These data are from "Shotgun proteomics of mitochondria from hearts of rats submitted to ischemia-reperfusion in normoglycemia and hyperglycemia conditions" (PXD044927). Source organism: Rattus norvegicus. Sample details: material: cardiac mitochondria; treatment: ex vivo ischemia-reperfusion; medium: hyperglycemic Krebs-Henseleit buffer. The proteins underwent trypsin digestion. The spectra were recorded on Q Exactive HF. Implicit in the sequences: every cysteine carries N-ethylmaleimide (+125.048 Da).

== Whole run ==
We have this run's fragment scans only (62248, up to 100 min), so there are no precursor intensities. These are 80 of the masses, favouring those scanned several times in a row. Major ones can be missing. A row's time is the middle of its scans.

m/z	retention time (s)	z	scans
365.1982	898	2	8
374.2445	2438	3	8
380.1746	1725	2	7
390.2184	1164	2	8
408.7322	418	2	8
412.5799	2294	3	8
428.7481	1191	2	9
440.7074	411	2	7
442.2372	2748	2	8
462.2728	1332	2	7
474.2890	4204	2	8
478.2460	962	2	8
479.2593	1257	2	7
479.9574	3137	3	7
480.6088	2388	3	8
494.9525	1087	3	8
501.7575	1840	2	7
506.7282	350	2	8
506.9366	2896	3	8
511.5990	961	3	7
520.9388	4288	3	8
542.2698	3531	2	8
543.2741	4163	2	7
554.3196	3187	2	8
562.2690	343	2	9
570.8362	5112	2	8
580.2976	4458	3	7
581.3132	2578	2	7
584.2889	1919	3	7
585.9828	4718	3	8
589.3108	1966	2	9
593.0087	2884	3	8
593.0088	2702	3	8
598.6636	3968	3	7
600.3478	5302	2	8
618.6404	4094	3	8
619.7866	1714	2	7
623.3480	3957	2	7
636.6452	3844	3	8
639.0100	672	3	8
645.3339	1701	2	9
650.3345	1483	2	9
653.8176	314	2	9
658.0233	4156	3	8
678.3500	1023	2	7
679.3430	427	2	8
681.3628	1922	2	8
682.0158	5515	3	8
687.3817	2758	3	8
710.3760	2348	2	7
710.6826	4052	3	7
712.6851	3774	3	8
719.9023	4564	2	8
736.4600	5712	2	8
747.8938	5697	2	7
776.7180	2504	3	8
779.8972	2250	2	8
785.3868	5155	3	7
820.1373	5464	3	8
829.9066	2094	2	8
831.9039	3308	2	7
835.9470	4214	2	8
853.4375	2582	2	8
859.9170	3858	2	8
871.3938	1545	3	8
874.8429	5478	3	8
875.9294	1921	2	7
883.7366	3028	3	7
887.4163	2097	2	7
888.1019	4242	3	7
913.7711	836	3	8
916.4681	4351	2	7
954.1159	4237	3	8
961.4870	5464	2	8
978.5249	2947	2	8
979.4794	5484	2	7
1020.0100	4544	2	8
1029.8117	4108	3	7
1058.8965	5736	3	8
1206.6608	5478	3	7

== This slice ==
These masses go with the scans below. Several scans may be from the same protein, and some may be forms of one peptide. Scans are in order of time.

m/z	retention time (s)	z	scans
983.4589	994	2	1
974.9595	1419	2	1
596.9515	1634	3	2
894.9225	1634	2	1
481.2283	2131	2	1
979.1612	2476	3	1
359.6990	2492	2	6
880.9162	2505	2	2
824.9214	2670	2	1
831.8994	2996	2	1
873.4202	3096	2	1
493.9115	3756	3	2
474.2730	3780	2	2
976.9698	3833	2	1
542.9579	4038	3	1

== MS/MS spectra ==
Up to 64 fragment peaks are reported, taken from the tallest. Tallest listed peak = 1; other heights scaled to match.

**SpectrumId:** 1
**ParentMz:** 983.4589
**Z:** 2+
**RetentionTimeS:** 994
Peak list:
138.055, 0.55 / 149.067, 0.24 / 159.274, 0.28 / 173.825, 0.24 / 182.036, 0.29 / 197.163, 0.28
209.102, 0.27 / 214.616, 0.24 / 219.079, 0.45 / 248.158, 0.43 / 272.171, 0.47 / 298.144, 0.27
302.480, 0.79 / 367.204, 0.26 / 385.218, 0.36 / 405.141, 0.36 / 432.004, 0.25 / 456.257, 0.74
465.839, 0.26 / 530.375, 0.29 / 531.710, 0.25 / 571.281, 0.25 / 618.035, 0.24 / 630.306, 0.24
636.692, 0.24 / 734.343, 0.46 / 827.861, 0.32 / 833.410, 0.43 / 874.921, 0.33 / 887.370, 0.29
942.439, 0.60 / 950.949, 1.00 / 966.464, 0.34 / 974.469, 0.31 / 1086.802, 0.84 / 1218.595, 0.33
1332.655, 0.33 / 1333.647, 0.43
Peak identities: 248.158 (y(2) +TK); 385.218 (y(3) +H); 456.257 (y(4) +A); 571.281 (y(5) +D); 734.343 (y(6) +Y); 833.410 (y(7) +V); 1218.595 (y(10) +EKQ); 1332.655 (y(11) +N); 219.079 (b(2) +AM[Oxidation]); 405.141 (b(4) +AD); 367.204 (y(3)-H2O); 950.949 (precursor-CH4SO^2); 1333.647 (y(11) isotope)
Peptide candidates: {"AM[Oxidation]ADEVNEKQVYDAHTK as its M+1 isotope": 0.95}

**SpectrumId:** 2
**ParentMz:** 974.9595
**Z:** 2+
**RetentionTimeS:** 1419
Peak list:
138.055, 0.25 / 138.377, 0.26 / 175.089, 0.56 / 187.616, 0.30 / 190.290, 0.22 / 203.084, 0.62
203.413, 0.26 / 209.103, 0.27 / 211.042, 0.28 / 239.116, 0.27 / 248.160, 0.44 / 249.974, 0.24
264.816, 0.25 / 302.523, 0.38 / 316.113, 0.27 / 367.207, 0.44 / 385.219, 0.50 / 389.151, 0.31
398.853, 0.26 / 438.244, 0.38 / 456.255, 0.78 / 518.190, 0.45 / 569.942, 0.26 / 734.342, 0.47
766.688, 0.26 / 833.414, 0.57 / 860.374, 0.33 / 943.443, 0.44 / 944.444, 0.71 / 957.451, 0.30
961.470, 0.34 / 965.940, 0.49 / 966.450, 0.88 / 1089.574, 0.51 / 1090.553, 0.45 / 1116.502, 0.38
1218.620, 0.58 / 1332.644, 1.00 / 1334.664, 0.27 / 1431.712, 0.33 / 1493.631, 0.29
Peak identities: 248.160 (y(2) +TK); 385.219 (y(3) +H); 456.255 (y(4) +A); 734.342 (y(6) +YD); 833.414 (y(7) +V); 961.470 (y(8) +Q); 1089.574 (y(9) +K); 1218.620 (y(10) +E); 1332.644 (y(11) +N); 1431.712 (y(12) +V); 203.084 (b(2) +AM); 389.151 (b(4) +AD); 518.190 (b(5) +E); 1116.502 (b(10)); 1493.631 (b(13) +VYD); 367.207 (y(3)-H2O); 438.244 (y(4)-H2O); 944.444 (y(8)-NH3); 175.089 (a(2)); 965.940 (precursor-H2O^2); 966.450 (precursor-NH3^2); 209.103 (internal AH); 316.113 (internal ADE)
Peptide candidates: {"AMADEVNEKQVYDAHTK": 0.99}

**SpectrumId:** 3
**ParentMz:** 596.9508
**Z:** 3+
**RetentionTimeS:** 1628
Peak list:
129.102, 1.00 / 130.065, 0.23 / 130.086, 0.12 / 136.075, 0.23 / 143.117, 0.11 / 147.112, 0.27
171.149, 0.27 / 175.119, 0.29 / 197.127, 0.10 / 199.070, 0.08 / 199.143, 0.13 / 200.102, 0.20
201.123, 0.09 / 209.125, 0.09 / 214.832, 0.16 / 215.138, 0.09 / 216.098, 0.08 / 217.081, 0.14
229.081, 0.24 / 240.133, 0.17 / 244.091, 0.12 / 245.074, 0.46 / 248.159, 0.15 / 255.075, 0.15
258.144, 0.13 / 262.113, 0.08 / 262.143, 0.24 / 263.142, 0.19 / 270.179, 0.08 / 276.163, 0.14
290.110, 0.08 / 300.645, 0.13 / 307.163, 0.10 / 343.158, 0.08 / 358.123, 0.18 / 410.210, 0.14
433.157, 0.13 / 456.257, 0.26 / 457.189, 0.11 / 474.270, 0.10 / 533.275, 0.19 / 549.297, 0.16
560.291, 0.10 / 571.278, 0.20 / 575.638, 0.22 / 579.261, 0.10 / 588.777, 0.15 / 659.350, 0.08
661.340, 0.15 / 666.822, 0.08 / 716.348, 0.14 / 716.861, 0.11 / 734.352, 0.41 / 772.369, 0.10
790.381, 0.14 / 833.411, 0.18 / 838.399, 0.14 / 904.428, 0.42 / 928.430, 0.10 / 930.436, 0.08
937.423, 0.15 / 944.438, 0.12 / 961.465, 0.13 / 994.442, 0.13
Compared with scan 2, the neutral mass is about 160.07 Da lighter. Recurring here: that scan's y(2), y(4), y(6), y(7) and y(8). Shifted by that mass: scan 2's b(4) to 229.081 (b(2) here), b(5) to 358.123 (b(3) here).
Peak identities: 147.112 (y(1) +K); 248.159 (y(2) +T); 456.257 (y(4) +AH); 571.278 (y(5) +D); 734.352 (y(6) +Y); 833.411 (y(7) +V); 961.465 (y(8) +Q); 666.822 (y(11)^2 +NEK); 838.399 (y(14)^2 +DEV); 229.081 (b(2) +[Acetyl]-AD); 358.123 (b(3) +E); 457.189 (b(4) +V); 129.102 (y(1)-H2O); 130.086 (y(1)-NH3); 716.348 (y(6)-H2O); 944.438 (y(8)-NH3); 772.369 (y(13)-NH3^2); 343.158 (internal EVN); 136.075 (imm(Y))
Peptide candidates: {"[Acetyl]-ADEVNEKQVYDAHTK": 0.99}

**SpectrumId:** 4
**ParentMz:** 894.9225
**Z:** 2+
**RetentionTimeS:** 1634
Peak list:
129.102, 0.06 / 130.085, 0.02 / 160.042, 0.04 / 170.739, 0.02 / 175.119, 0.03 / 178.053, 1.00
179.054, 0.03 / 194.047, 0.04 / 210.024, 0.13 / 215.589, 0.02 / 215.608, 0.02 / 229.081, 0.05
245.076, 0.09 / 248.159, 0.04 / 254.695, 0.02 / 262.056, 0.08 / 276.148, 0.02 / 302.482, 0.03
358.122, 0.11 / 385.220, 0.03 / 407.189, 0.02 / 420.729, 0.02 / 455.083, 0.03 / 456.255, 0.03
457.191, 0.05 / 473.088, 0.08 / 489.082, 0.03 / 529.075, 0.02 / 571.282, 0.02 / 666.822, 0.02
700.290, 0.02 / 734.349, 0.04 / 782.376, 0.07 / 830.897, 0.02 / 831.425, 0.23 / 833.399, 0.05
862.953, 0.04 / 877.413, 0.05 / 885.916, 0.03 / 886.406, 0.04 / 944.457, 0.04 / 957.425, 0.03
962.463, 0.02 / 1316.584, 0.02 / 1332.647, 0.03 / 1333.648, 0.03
Same neutral mass as scan 3, at another charge and at about the same time. Shared peaks include that scan's b(2), b(3), b(4), y(2), y(4), y(5), y(6) and y(11)^2.
Peak identities: 248.159 (y(2) +TK); 385.220 (y(3) +H); 456.255 (y(4) +A); 571.282 (y(5) +D); 734.349 (y(6) +Y); 1332.647 (y(11)); 666.822 (y(11)^2); 229.081 (b(2) +[Acetyl]-AD); 358.122 (b(3) +E); 457.191 (b(4) +V); 129.102 (y(1)-H2O); 130.085 (y(1)-NH3); 885.916 (precursor-H2O^2); 886.406 (precursor-NH3^2); 1333.648 (y(11) isotope)
Peptide candidates: {"[Acetyl]-ADEVNEKQVYDAHTK": 0.99}

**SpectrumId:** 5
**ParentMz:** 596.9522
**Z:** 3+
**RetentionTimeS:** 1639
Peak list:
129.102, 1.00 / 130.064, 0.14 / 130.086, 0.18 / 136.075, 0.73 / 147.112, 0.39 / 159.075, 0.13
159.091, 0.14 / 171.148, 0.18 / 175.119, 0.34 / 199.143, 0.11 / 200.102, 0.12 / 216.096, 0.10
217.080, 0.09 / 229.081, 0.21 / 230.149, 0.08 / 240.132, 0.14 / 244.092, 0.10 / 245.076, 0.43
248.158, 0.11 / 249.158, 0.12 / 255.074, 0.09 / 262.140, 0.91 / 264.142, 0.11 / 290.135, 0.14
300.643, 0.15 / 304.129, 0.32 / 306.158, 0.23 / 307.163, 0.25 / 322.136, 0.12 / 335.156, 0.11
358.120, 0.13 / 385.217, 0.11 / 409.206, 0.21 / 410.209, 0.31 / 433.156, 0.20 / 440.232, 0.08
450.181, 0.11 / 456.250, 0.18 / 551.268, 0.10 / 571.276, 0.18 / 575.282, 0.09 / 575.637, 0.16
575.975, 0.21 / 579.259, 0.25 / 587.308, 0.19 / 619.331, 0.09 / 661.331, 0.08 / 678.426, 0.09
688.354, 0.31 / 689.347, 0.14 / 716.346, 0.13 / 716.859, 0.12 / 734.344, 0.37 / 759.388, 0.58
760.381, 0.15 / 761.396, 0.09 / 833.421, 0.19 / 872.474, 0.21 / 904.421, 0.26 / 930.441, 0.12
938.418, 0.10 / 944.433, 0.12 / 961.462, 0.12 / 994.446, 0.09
The same precursor as scan 3 and at about the same time. Recurring here: scan 3's b(3), y(1), y(2), y(4), y(5), y(6), y(7) and y(8).
Peak identities: 147.112 (y(1) +K); 248.158 (y(2) +T); 385.217 (y(3) +H); 456.250 (y(4) +A); 571.276 (y(5) +D); 734.344 (y(6) +Y); 833.421 (y(7) +V); 961.462 (y(8) +Q); 229.081 (b(2) +[Acetyl]-AD); 358.120 (b(3) +E); 129.102 (y(1)-H2O); 130.086 (y(1)-NH3); 230.149 (y(2)-H2O); 716.346 (y(6)-H2O); 944.433 (y(8)-NH3); 938.418 (b(8)-H2O); 136.075 (imm(Y))
Peptide candidates: {"[Acetyl]-ADEVNEKQVYDAHTK": 0.99}

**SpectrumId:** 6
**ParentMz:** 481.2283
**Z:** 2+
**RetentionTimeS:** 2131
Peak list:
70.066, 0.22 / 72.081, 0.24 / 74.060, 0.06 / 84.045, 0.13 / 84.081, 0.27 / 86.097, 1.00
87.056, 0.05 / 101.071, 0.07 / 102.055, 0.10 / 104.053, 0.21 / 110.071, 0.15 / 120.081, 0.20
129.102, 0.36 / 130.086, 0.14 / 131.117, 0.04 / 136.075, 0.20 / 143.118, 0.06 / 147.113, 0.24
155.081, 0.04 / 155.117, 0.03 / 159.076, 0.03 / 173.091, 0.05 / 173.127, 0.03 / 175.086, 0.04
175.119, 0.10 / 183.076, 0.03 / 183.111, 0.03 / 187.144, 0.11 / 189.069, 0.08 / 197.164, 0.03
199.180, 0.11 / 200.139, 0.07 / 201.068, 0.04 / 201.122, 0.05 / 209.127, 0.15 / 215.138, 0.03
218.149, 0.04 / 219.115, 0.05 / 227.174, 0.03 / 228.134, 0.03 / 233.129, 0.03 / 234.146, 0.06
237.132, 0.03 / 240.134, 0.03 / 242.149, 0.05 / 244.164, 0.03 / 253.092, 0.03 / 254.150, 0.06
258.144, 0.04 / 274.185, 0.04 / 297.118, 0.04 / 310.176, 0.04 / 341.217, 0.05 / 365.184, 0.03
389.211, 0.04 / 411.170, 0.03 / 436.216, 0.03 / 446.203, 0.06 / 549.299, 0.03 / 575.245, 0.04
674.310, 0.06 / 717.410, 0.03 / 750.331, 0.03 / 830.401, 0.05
Peak identities: 147.113 (y(1) +K); 218.149 (y(2) +A); 446.203 (y(3) +C); 575.245 (y(4) +E); 674.310 (y(5) +V); 830.401 (y(7) +GV); 189.069 (b(2) +MG); 129.102 (y(1)-H2O); 130.086 (y(1)-NH3); 200.139 (y(2)-H2O); 201.122 (y(2)-NH3); 72.081 (imm(V)); 84.045 (imm(E-H2O)); 84.081 (imm(K-NH3)); 102.055 (imm(E)); 104.053 (imm(M))
Peptide candidates: {"MGVVECAK": 0.99}

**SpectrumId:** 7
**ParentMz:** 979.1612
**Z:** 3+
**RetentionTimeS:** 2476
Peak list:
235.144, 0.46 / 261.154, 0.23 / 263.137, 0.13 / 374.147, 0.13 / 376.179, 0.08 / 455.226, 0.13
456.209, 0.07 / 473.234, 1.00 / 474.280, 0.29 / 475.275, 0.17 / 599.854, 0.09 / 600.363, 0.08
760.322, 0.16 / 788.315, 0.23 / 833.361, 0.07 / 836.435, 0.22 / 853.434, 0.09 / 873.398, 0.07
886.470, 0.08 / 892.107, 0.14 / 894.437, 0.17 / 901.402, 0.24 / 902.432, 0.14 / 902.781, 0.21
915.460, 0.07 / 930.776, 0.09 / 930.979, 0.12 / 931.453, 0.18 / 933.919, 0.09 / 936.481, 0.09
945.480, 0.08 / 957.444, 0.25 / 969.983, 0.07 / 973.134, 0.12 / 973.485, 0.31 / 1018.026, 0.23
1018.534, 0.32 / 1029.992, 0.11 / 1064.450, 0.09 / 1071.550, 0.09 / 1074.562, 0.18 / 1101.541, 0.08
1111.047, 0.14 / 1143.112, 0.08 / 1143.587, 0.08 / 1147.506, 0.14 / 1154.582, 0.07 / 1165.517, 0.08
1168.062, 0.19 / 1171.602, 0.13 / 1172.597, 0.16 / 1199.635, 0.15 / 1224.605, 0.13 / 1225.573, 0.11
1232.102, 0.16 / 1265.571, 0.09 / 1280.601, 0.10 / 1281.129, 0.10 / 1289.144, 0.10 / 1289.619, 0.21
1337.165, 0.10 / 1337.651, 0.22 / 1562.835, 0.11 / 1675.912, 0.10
Peak identities: 261.154 (y(2) +NK); 376.179 (y(3) +N[Deamidated]); 473.234 (y(4) +P); 836.435 (y(14)^2); 936.481 (y(16)^2 +TV); 1018.026 (y(17)^2 +Y); 1074.562 (y(18)^2 +L); 1143.112 (y(19)^2 +H); 1171.602 (y(20)^2 +G); 853.434 (y(22)^3 +SE); 1337.165 (y(23)^2 +D); 263.137 (b(2) +YV); 788.315 (b(7)); 901.402 (b(8) +L); 1064.450 (b(9) +Y); 1165.517 (b(10) +T); 1029.992 (b(18)^2); 1168.062 (b(20)^2 +IY); 1232.102 (b(21)^2 +K); 456.209 (y(4)-NH3); 1147.506 (b(10)-H2O); 235.144 (a(2)); 760.322 (a(7)); 873.398 (a(8)); 973.134 (precursor-H2O^3); 973.485 (precursor-NH3^3); 1018.534 (y(17)^2 isotope)
Peptide candidates: {"YVDSEGHLYTVPIREQGNIYKPN[Deamidated]NK": 0.80, "YVDSEGHLYTVPIREQGNIYKPNN[Deamidated]K": 0.10}
Same sequence; the site is what is uncertain.

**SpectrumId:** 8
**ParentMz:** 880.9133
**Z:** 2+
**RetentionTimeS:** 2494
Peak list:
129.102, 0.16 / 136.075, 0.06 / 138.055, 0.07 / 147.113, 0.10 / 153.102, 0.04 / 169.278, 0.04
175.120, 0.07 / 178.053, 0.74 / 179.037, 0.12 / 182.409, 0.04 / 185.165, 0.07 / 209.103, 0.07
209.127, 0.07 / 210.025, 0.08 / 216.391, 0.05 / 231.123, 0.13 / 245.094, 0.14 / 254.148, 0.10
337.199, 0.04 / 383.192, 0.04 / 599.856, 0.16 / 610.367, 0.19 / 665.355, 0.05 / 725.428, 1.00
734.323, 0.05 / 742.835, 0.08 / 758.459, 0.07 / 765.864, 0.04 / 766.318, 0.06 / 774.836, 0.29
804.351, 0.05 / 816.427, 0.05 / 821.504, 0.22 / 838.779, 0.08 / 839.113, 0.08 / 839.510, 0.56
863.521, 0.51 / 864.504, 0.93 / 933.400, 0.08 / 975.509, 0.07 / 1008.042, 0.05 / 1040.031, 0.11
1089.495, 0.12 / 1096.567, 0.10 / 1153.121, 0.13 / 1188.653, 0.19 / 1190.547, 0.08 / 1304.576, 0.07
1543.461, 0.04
Peak identities: 147.113 (y(1) +K); 804.351 (y(7)); 933.400 (y(8) +E); 1089.495 (y(10) +GV); 1190.547 (y(11) +T); 1304.576 (y(12) +N); 774.836 (y(14)^2 +PM[Oxidation]); 129.102 (y(1)-H2O); 742.835 (y(14)-CH4SO^2); 766.318 (y(14)-NH3^2); 185.165 (a(2))
Peptide candidates: {"VLPM[Oxidation]NTGVEAGETACK": 0.90}

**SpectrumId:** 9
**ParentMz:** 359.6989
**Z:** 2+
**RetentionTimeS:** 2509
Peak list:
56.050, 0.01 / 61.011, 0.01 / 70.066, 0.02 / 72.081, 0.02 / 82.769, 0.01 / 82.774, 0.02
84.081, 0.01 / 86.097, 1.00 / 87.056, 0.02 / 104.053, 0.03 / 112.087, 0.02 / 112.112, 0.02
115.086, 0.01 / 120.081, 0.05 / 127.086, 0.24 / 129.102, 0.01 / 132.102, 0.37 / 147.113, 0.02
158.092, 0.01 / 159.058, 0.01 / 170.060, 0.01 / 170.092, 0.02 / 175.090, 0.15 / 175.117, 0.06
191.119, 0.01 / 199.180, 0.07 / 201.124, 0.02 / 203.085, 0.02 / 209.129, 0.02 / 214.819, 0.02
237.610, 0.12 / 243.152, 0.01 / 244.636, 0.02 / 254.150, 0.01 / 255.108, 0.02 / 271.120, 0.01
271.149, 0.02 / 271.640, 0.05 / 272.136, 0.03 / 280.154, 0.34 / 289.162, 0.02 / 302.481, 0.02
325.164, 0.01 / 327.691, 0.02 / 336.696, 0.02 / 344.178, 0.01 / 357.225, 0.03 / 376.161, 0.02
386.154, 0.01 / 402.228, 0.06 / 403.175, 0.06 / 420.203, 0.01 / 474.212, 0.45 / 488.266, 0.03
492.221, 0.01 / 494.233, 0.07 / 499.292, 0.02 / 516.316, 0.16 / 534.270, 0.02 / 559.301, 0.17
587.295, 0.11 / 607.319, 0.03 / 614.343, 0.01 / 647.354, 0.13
Peak identities: no ion series assigned
Peptide candidates: unknown

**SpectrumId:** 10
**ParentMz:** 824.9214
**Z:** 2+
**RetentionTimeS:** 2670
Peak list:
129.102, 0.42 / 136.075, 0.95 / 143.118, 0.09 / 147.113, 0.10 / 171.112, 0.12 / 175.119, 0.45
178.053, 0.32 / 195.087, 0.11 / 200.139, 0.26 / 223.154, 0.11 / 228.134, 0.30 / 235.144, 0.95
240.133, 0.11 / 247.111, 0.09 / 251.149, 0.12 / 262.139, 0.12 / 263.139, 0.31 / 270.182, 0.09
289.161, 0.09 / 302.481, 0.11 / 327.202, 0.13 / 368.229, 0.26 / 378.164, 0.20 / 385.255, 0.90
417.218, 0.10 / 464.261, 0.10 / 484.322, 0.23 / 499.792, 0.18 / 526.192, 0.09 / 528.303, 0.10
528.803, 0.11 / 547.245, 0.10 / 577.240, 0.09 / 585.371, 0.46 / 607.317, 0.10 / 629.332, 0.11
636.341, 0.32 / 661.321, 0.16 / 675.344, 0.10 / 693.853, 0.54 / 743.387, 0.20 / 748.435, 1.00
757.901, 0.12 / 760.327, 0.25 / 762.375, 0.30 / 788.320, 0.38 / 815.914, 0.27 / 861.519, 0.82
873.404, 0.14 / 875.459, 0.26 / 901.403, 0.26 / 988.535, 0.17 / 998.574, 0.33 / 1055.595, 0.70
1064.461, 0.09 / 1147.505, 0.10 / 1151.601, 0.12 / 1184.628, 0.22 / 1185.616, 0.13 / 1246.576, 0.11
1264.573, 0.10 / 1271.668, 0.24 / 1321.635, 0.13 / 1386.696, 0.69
Peak identities: 175.119 (y(1) +R); 385.255 (y(3) +PI); 484.322 (y(4) +V); 585.371 (y(5) +T); 748.435 (y(6) +Y); 861.519 (y(7) +L); 998.574 (y(8) +H); 499.792 (y(8)^2); 1055.595 (y(9) +G); 528.303 (y(9)^2); 1184.628 (y(10) +E); 1271.668 (y(11) +S); 636.341 (y(11)^2); 1386.696 (y(12) +D); 693.853 (y(12)^2); 743.387 (y(13)^2 +V); 263.139 (b(2) +YV); 378.164 (b(3) +D); 788.320 (b(7)); 901.403 (b(8) +L); 1064.461 (b(9) +Y); 1264.573 (b(11) +TV); 368.229 (y(3)-NH3); 1147.505 (b(10)-H2O); 1246.576 (b(11)-H2O); 235.144 (a(2)); 760.327 (a(7)); 873.404 (a(8)); 815.914 (precursor-H2O^2); 195.087 (internal GH); 223.154 (internal HL-CO); 251.149 (internal HL); 136.075 (imm(Y)); 528.803 (y(9)^2 isotope)
Peptide candidates: {"YVDSEGHLYTVPIR": 0.99}

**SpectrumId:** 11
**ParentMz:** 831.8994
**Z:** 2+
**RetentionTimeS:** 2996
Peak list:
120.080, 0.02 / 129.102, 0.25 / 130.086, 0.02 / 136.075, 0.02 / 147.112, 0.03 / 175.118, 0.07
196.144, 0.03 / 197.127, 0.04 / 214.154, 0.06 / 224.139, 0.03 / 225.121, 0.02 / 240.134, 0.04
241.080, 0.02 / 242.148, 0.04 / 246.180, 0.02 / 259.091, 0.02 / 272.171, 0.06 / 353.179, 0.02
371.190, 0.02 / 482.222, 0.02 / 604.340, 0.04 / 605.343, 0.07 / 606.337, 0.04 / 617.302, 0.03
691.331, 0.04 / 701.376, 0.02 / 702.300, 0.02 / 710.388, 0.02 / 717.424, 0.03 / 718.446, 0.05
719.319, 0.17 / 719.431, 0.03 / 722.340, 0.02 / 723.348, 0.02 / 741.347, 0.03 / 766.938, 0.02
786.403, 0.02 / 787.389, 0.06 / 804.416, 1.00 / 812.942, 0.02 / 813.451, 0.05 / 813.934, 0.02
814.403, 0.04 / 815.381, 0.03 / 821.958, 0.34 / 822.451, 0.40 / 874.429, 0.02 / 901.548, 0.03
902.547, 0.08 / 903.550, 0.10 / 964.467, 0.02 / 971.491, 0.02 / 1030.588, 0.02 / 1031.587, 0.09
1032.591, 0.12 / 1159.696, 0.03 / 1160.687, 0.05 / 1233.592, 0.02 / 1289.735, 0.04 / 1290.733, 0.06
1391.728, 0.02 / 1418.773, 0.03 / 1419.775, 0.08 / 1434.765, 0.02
Peak identities: no ion series assigned
Peptide candidates: unidentified

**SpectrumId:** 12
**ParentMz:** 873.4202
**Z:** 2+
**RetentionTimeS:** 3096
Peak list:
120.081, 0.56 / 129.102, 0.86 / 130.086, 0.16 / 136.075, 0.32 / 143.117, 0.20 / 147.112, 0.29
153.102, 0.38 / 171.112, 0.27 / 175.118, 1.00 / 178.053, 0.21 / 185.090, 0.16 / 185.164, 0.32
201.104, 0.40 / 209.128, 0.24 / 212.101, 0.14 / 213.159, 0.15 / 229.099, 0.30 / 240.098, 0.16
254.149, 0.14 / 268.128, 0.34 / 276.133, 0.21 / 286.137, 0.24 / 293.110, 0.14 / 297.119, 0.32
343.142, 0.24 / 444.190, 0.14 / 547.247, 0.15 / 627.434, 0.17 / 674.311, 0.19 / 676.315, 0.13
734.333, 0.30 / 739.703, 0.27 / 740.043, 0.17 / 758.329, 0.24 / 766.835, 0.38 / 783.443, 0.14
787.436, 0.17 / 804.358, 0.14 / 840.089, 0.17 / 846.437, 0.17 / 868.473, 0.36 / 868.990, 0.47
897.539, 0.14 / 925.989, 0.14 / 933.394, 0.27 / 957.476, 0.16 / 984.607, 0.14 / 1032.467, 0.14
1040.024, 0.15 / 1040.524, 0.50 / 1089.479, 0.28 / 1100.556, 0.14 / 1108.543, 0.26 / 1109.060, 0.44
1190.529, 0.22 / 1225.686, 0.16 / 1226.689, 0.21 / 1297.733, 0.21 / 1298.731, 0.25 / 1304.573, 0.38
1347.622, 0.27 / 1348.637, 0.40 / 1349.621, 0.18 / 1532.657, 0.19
Peak identities: 147.112 (y(1) +K); 547.247 (y(4) +TAC); 804.358 (y(7) +AGE); 933.394 (y(8) +E); 1032.467 (y(9) +V); 1089.479 (y(10) +G); 1190.529 (y(11) +T); 1304.573 (y(12) +N); 1532.657 (y(14) +PM); 766.835 (y(14)^2); 213.159 (b(2) +VL); 129.102 (y(1)-H2O); 130.086 (y(1)-NH3); 758.329 (y(14)-NH3^2); 185.164 (a(2))
Peptide candidates: {"VLPMNTGVEAGETACK as its M+1 isotope": 0.99}

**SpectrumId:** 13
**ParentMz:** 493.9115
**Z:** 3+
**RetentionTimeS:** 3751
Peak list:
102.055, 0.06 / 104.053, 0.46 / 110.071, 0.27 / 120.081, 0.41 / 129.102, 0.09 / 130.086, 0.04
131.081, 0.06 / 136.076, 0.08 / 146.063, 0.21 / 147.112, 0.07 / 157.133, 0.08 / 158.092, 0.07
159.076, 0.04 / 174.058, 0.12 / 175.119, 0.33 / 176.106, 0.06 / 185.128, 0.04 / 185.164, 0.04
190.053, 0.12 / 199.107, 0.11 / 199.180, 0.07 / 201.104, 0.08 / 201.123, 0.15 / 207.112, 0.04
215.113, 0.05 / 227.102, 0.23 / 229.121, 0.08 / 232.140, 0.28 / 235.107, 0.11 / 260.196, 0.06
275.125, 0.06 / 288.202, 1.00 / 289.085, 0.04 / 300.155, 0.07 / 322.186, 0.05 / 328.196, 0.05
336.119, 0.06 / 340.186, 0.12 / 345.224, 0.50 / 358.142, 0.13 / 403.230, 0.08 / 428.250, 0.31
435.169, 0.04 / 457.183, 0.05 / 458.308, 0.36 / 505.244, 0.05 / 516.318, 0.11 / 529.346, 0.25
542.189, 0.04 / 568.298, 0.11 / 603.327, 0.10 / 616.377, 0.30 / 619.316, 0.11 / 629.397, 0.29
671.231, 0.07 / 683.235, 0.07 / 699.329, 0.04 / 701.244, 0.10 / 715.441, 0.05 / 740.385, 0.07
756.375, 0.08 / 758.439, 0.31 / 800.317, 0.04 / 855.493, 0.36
Peak identities: no ion series assigned
Peptide candidates: none found
Part of the spectrum fits: MPELIDIR, charge 2, m/z 493.77; its peaks: 175.119 (y(1)); 288.202 (y(2)); 358.142 (b(3)); 403.230 (y(3)); 516.318 (y(4)); 629.397 (y(5)); 758.439 (y(6)); 855.493 (y(7))

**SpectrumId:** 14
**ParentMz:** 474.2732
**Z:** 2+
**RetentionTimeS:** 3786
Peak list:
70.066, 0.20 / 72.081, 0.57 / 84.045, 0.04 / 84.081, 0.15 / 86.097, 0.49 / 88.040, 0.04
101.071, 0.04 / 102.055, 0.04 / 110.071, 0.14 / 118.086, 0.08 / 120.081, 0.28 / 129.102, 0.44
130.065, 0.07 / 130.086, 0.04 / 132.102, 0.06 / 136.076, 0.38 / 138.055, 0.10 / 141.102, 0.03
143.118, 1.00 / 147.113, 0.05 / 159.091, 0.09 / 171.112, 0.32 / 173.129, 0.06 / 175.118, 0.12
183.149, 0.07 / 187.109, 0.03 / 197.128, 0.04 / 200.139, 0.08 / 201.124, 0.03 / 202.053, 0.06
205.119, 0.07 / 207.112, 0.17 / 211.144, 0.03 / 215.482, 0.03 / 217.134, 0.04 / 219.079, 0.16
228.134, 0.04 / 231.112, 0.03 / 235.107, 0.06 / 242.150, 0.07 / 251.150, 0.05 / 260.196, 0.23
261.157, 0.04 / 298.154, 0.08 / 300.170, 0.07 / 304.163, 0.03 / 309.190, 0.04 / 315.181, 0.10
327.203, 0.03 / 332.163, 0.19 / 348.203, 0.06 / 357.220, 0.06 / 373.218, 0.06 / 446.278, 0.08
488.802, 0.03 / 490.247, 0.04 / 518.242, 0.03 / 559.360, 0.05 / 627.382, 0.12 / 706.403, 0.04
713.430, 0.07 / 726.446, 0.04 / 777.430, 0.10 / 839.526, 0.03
Peak identities: 132.102 (y(1) +L); 260.196 (y(2) +K); 446.278 (y(3) +W); 559.360 (y(4) +L); 777.430 (y(6) +AM[Oxidation]); 171.112 (b(2) +AV); 242.150 (b(3) +A); 713.430 (y(6)-CH4SO); 143.118 (a(2)); 219.079 (internal AM[Oxidation]); 300.170 (internal LW); 315.181 (internal WK); 332.163 (internal AM[Oxidation]L); 518.242 (internal AM[Oxidation]LW); 72.081 (imm(V)); 84.081 (imm(K-NH3)); 86.097 (imm(L/I)); 159.091 (imm(W))
Peptide candidates: {"AVAM[Oxidation]LWKL": 0.99}

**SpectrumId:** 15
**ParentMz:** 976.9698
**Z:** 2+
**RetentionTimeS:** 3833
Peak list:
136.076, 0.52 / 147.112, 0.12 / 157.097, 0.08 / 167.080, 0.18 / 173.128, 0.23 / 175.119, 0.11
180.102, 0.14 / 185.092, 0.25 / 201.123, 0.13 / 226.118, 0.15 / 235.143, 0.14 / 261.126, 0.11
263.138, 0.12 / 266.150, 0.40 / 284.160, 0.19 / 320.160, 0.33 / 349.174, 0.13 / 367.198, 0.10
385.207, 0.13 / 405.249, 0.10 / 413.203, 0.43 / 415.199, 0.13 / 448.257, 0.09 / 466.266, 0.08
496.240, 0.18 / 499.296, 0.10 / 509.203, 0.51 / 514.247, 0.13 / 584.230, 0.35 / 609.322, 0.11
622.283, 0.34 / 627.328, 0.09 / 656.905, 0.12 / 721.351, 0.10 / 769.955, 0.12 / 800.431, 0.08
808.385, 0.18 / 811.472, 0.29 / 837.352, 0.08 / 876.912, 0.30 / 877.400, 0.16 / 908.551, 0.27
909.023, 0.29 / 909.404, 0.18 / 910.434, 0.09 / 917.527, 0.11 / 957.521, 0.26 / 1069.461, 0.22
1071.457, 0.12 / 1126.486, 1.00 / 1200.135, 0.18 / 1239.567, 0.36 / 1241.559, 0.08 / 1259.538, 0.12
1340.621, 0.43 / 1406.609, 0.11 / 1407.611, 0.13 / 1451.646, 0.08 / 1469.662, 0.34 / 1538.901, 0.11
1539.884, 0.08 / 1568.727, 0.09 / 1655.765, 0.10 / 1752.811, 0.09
Peak identities: 175.119 (y(1) +R); 1568.727 (y(13)); 1752.811 (y(15) +SP); 876.912 (y(15)^2); 201.123 (b(2) +TV); 385.207 (b(4) +SP); 514.247 (b(5) +E); 367.198 (b(4)-H2O); 496.240 (b(5)-H2O); 173.128 (a(2)); 136.076 (imm(Y))
Peptide candidates: {"TVSPEGYSERSDVNEKR": 0.45, "other": 0.55}

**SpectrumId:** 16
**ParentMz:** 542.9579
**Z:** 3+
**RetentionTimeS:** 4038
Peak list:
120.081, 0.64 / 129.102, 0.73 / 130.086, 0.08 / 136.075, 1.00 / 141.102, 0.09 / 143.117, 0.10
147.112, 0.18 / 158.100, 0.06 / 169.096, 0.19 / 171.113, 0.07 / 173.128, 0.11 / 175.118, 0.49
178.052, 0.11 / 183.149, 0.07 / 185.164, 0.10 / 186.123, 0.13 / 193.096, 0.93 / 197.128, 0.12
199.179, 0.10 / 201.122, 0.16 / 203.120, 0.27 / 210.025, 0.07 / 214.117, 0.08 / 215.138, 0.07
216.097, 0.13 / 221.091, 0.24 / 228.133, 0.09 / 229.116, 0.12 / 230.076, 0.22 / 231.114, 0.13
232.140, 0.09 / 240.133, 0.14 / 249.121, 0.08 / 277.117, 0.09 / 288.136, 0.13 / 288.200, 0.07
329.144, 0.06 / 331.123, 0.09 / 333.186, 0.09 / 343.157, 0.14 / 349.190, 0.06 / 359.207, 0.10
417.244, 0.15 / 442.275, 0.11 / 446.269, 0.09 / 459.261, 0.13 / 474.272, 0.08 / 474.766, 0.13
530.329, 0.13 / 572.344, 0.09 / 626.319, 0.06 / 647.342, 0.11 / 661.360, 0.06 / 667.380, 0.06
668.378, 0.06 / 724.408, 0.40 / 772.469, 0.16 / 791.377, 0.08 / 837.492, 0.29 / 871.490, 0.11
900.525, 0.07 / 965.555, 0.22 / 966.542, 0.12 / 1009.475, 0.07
Peak identities: 175.118 (y(1) +R); 417.244 (y(3) +LE); 530.329 (y(4) +I); 667.380 (y(5) +H); 724.408 (y(6) +G); 837.492 (y(7) +L); 965.555 (y(8) +Q); 647.342 (y(11)^2 +DNV); 221.091 (b(2) +GY); 474.272 (y(8)-H2O^2); 474.766 (y(8)-NH3^2); 193.096 (a(2)); 329.144 (internal DNV); 136.075 (imm(Y))
Peptide candidates: {"GYLDNVQLGHILER": 0.99}

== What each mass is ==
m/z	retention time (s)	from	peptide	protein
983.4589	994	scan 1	AM[Oxidation]ADEVNEKQVYDAHTK as its M+1 isotope	Cav1
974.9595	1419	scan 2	AMADEVNEKQVYDAHTK	Cav1
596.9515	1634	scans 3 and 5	[Acetyl]-ADEVNEKQVYDAHTK	Cav1
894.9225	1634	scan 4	[Acetyl]-ADEVNEKQVYDAHTK	Cav1
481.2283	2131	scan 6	MGVVECAK	Pa2g4
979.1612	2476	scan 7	YVDSEGHLYTVPIREQGNIYKPN[Deamidated]NK (site uncertain)	Cav1
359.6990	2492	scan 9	unknown	-
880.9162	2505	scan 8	VLPM[Oxidation]NTGVEAGETACK	Oat
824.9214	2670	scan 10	YVDSEGHLYTVPIR	Cav1
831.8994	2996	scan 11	unknown	-
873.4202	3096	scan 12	VLPMNTGVEAGETACK as its M+1 isotope	Oat
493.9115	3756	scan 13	unknown	-
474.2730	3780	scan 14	AVAM[Oxidation]LWKL	Sdhd
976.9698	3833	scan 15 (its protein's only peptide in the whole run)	TVSPEGYSERSDVNEKR (only a guess)	Nktr, if the peptide is right (rests on one peptide)
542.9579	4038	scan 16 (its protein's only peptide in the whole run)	GYLDNVQLGHILER	Abcd3 (rests on one peptide)

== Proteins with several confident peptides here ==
- Scans 1, 2, 3, 4, 5, 7 and 10: 4 peptides of Caveolin-1 (Cav1, P41350). These scans cover residues 6-47 of its 178 residues.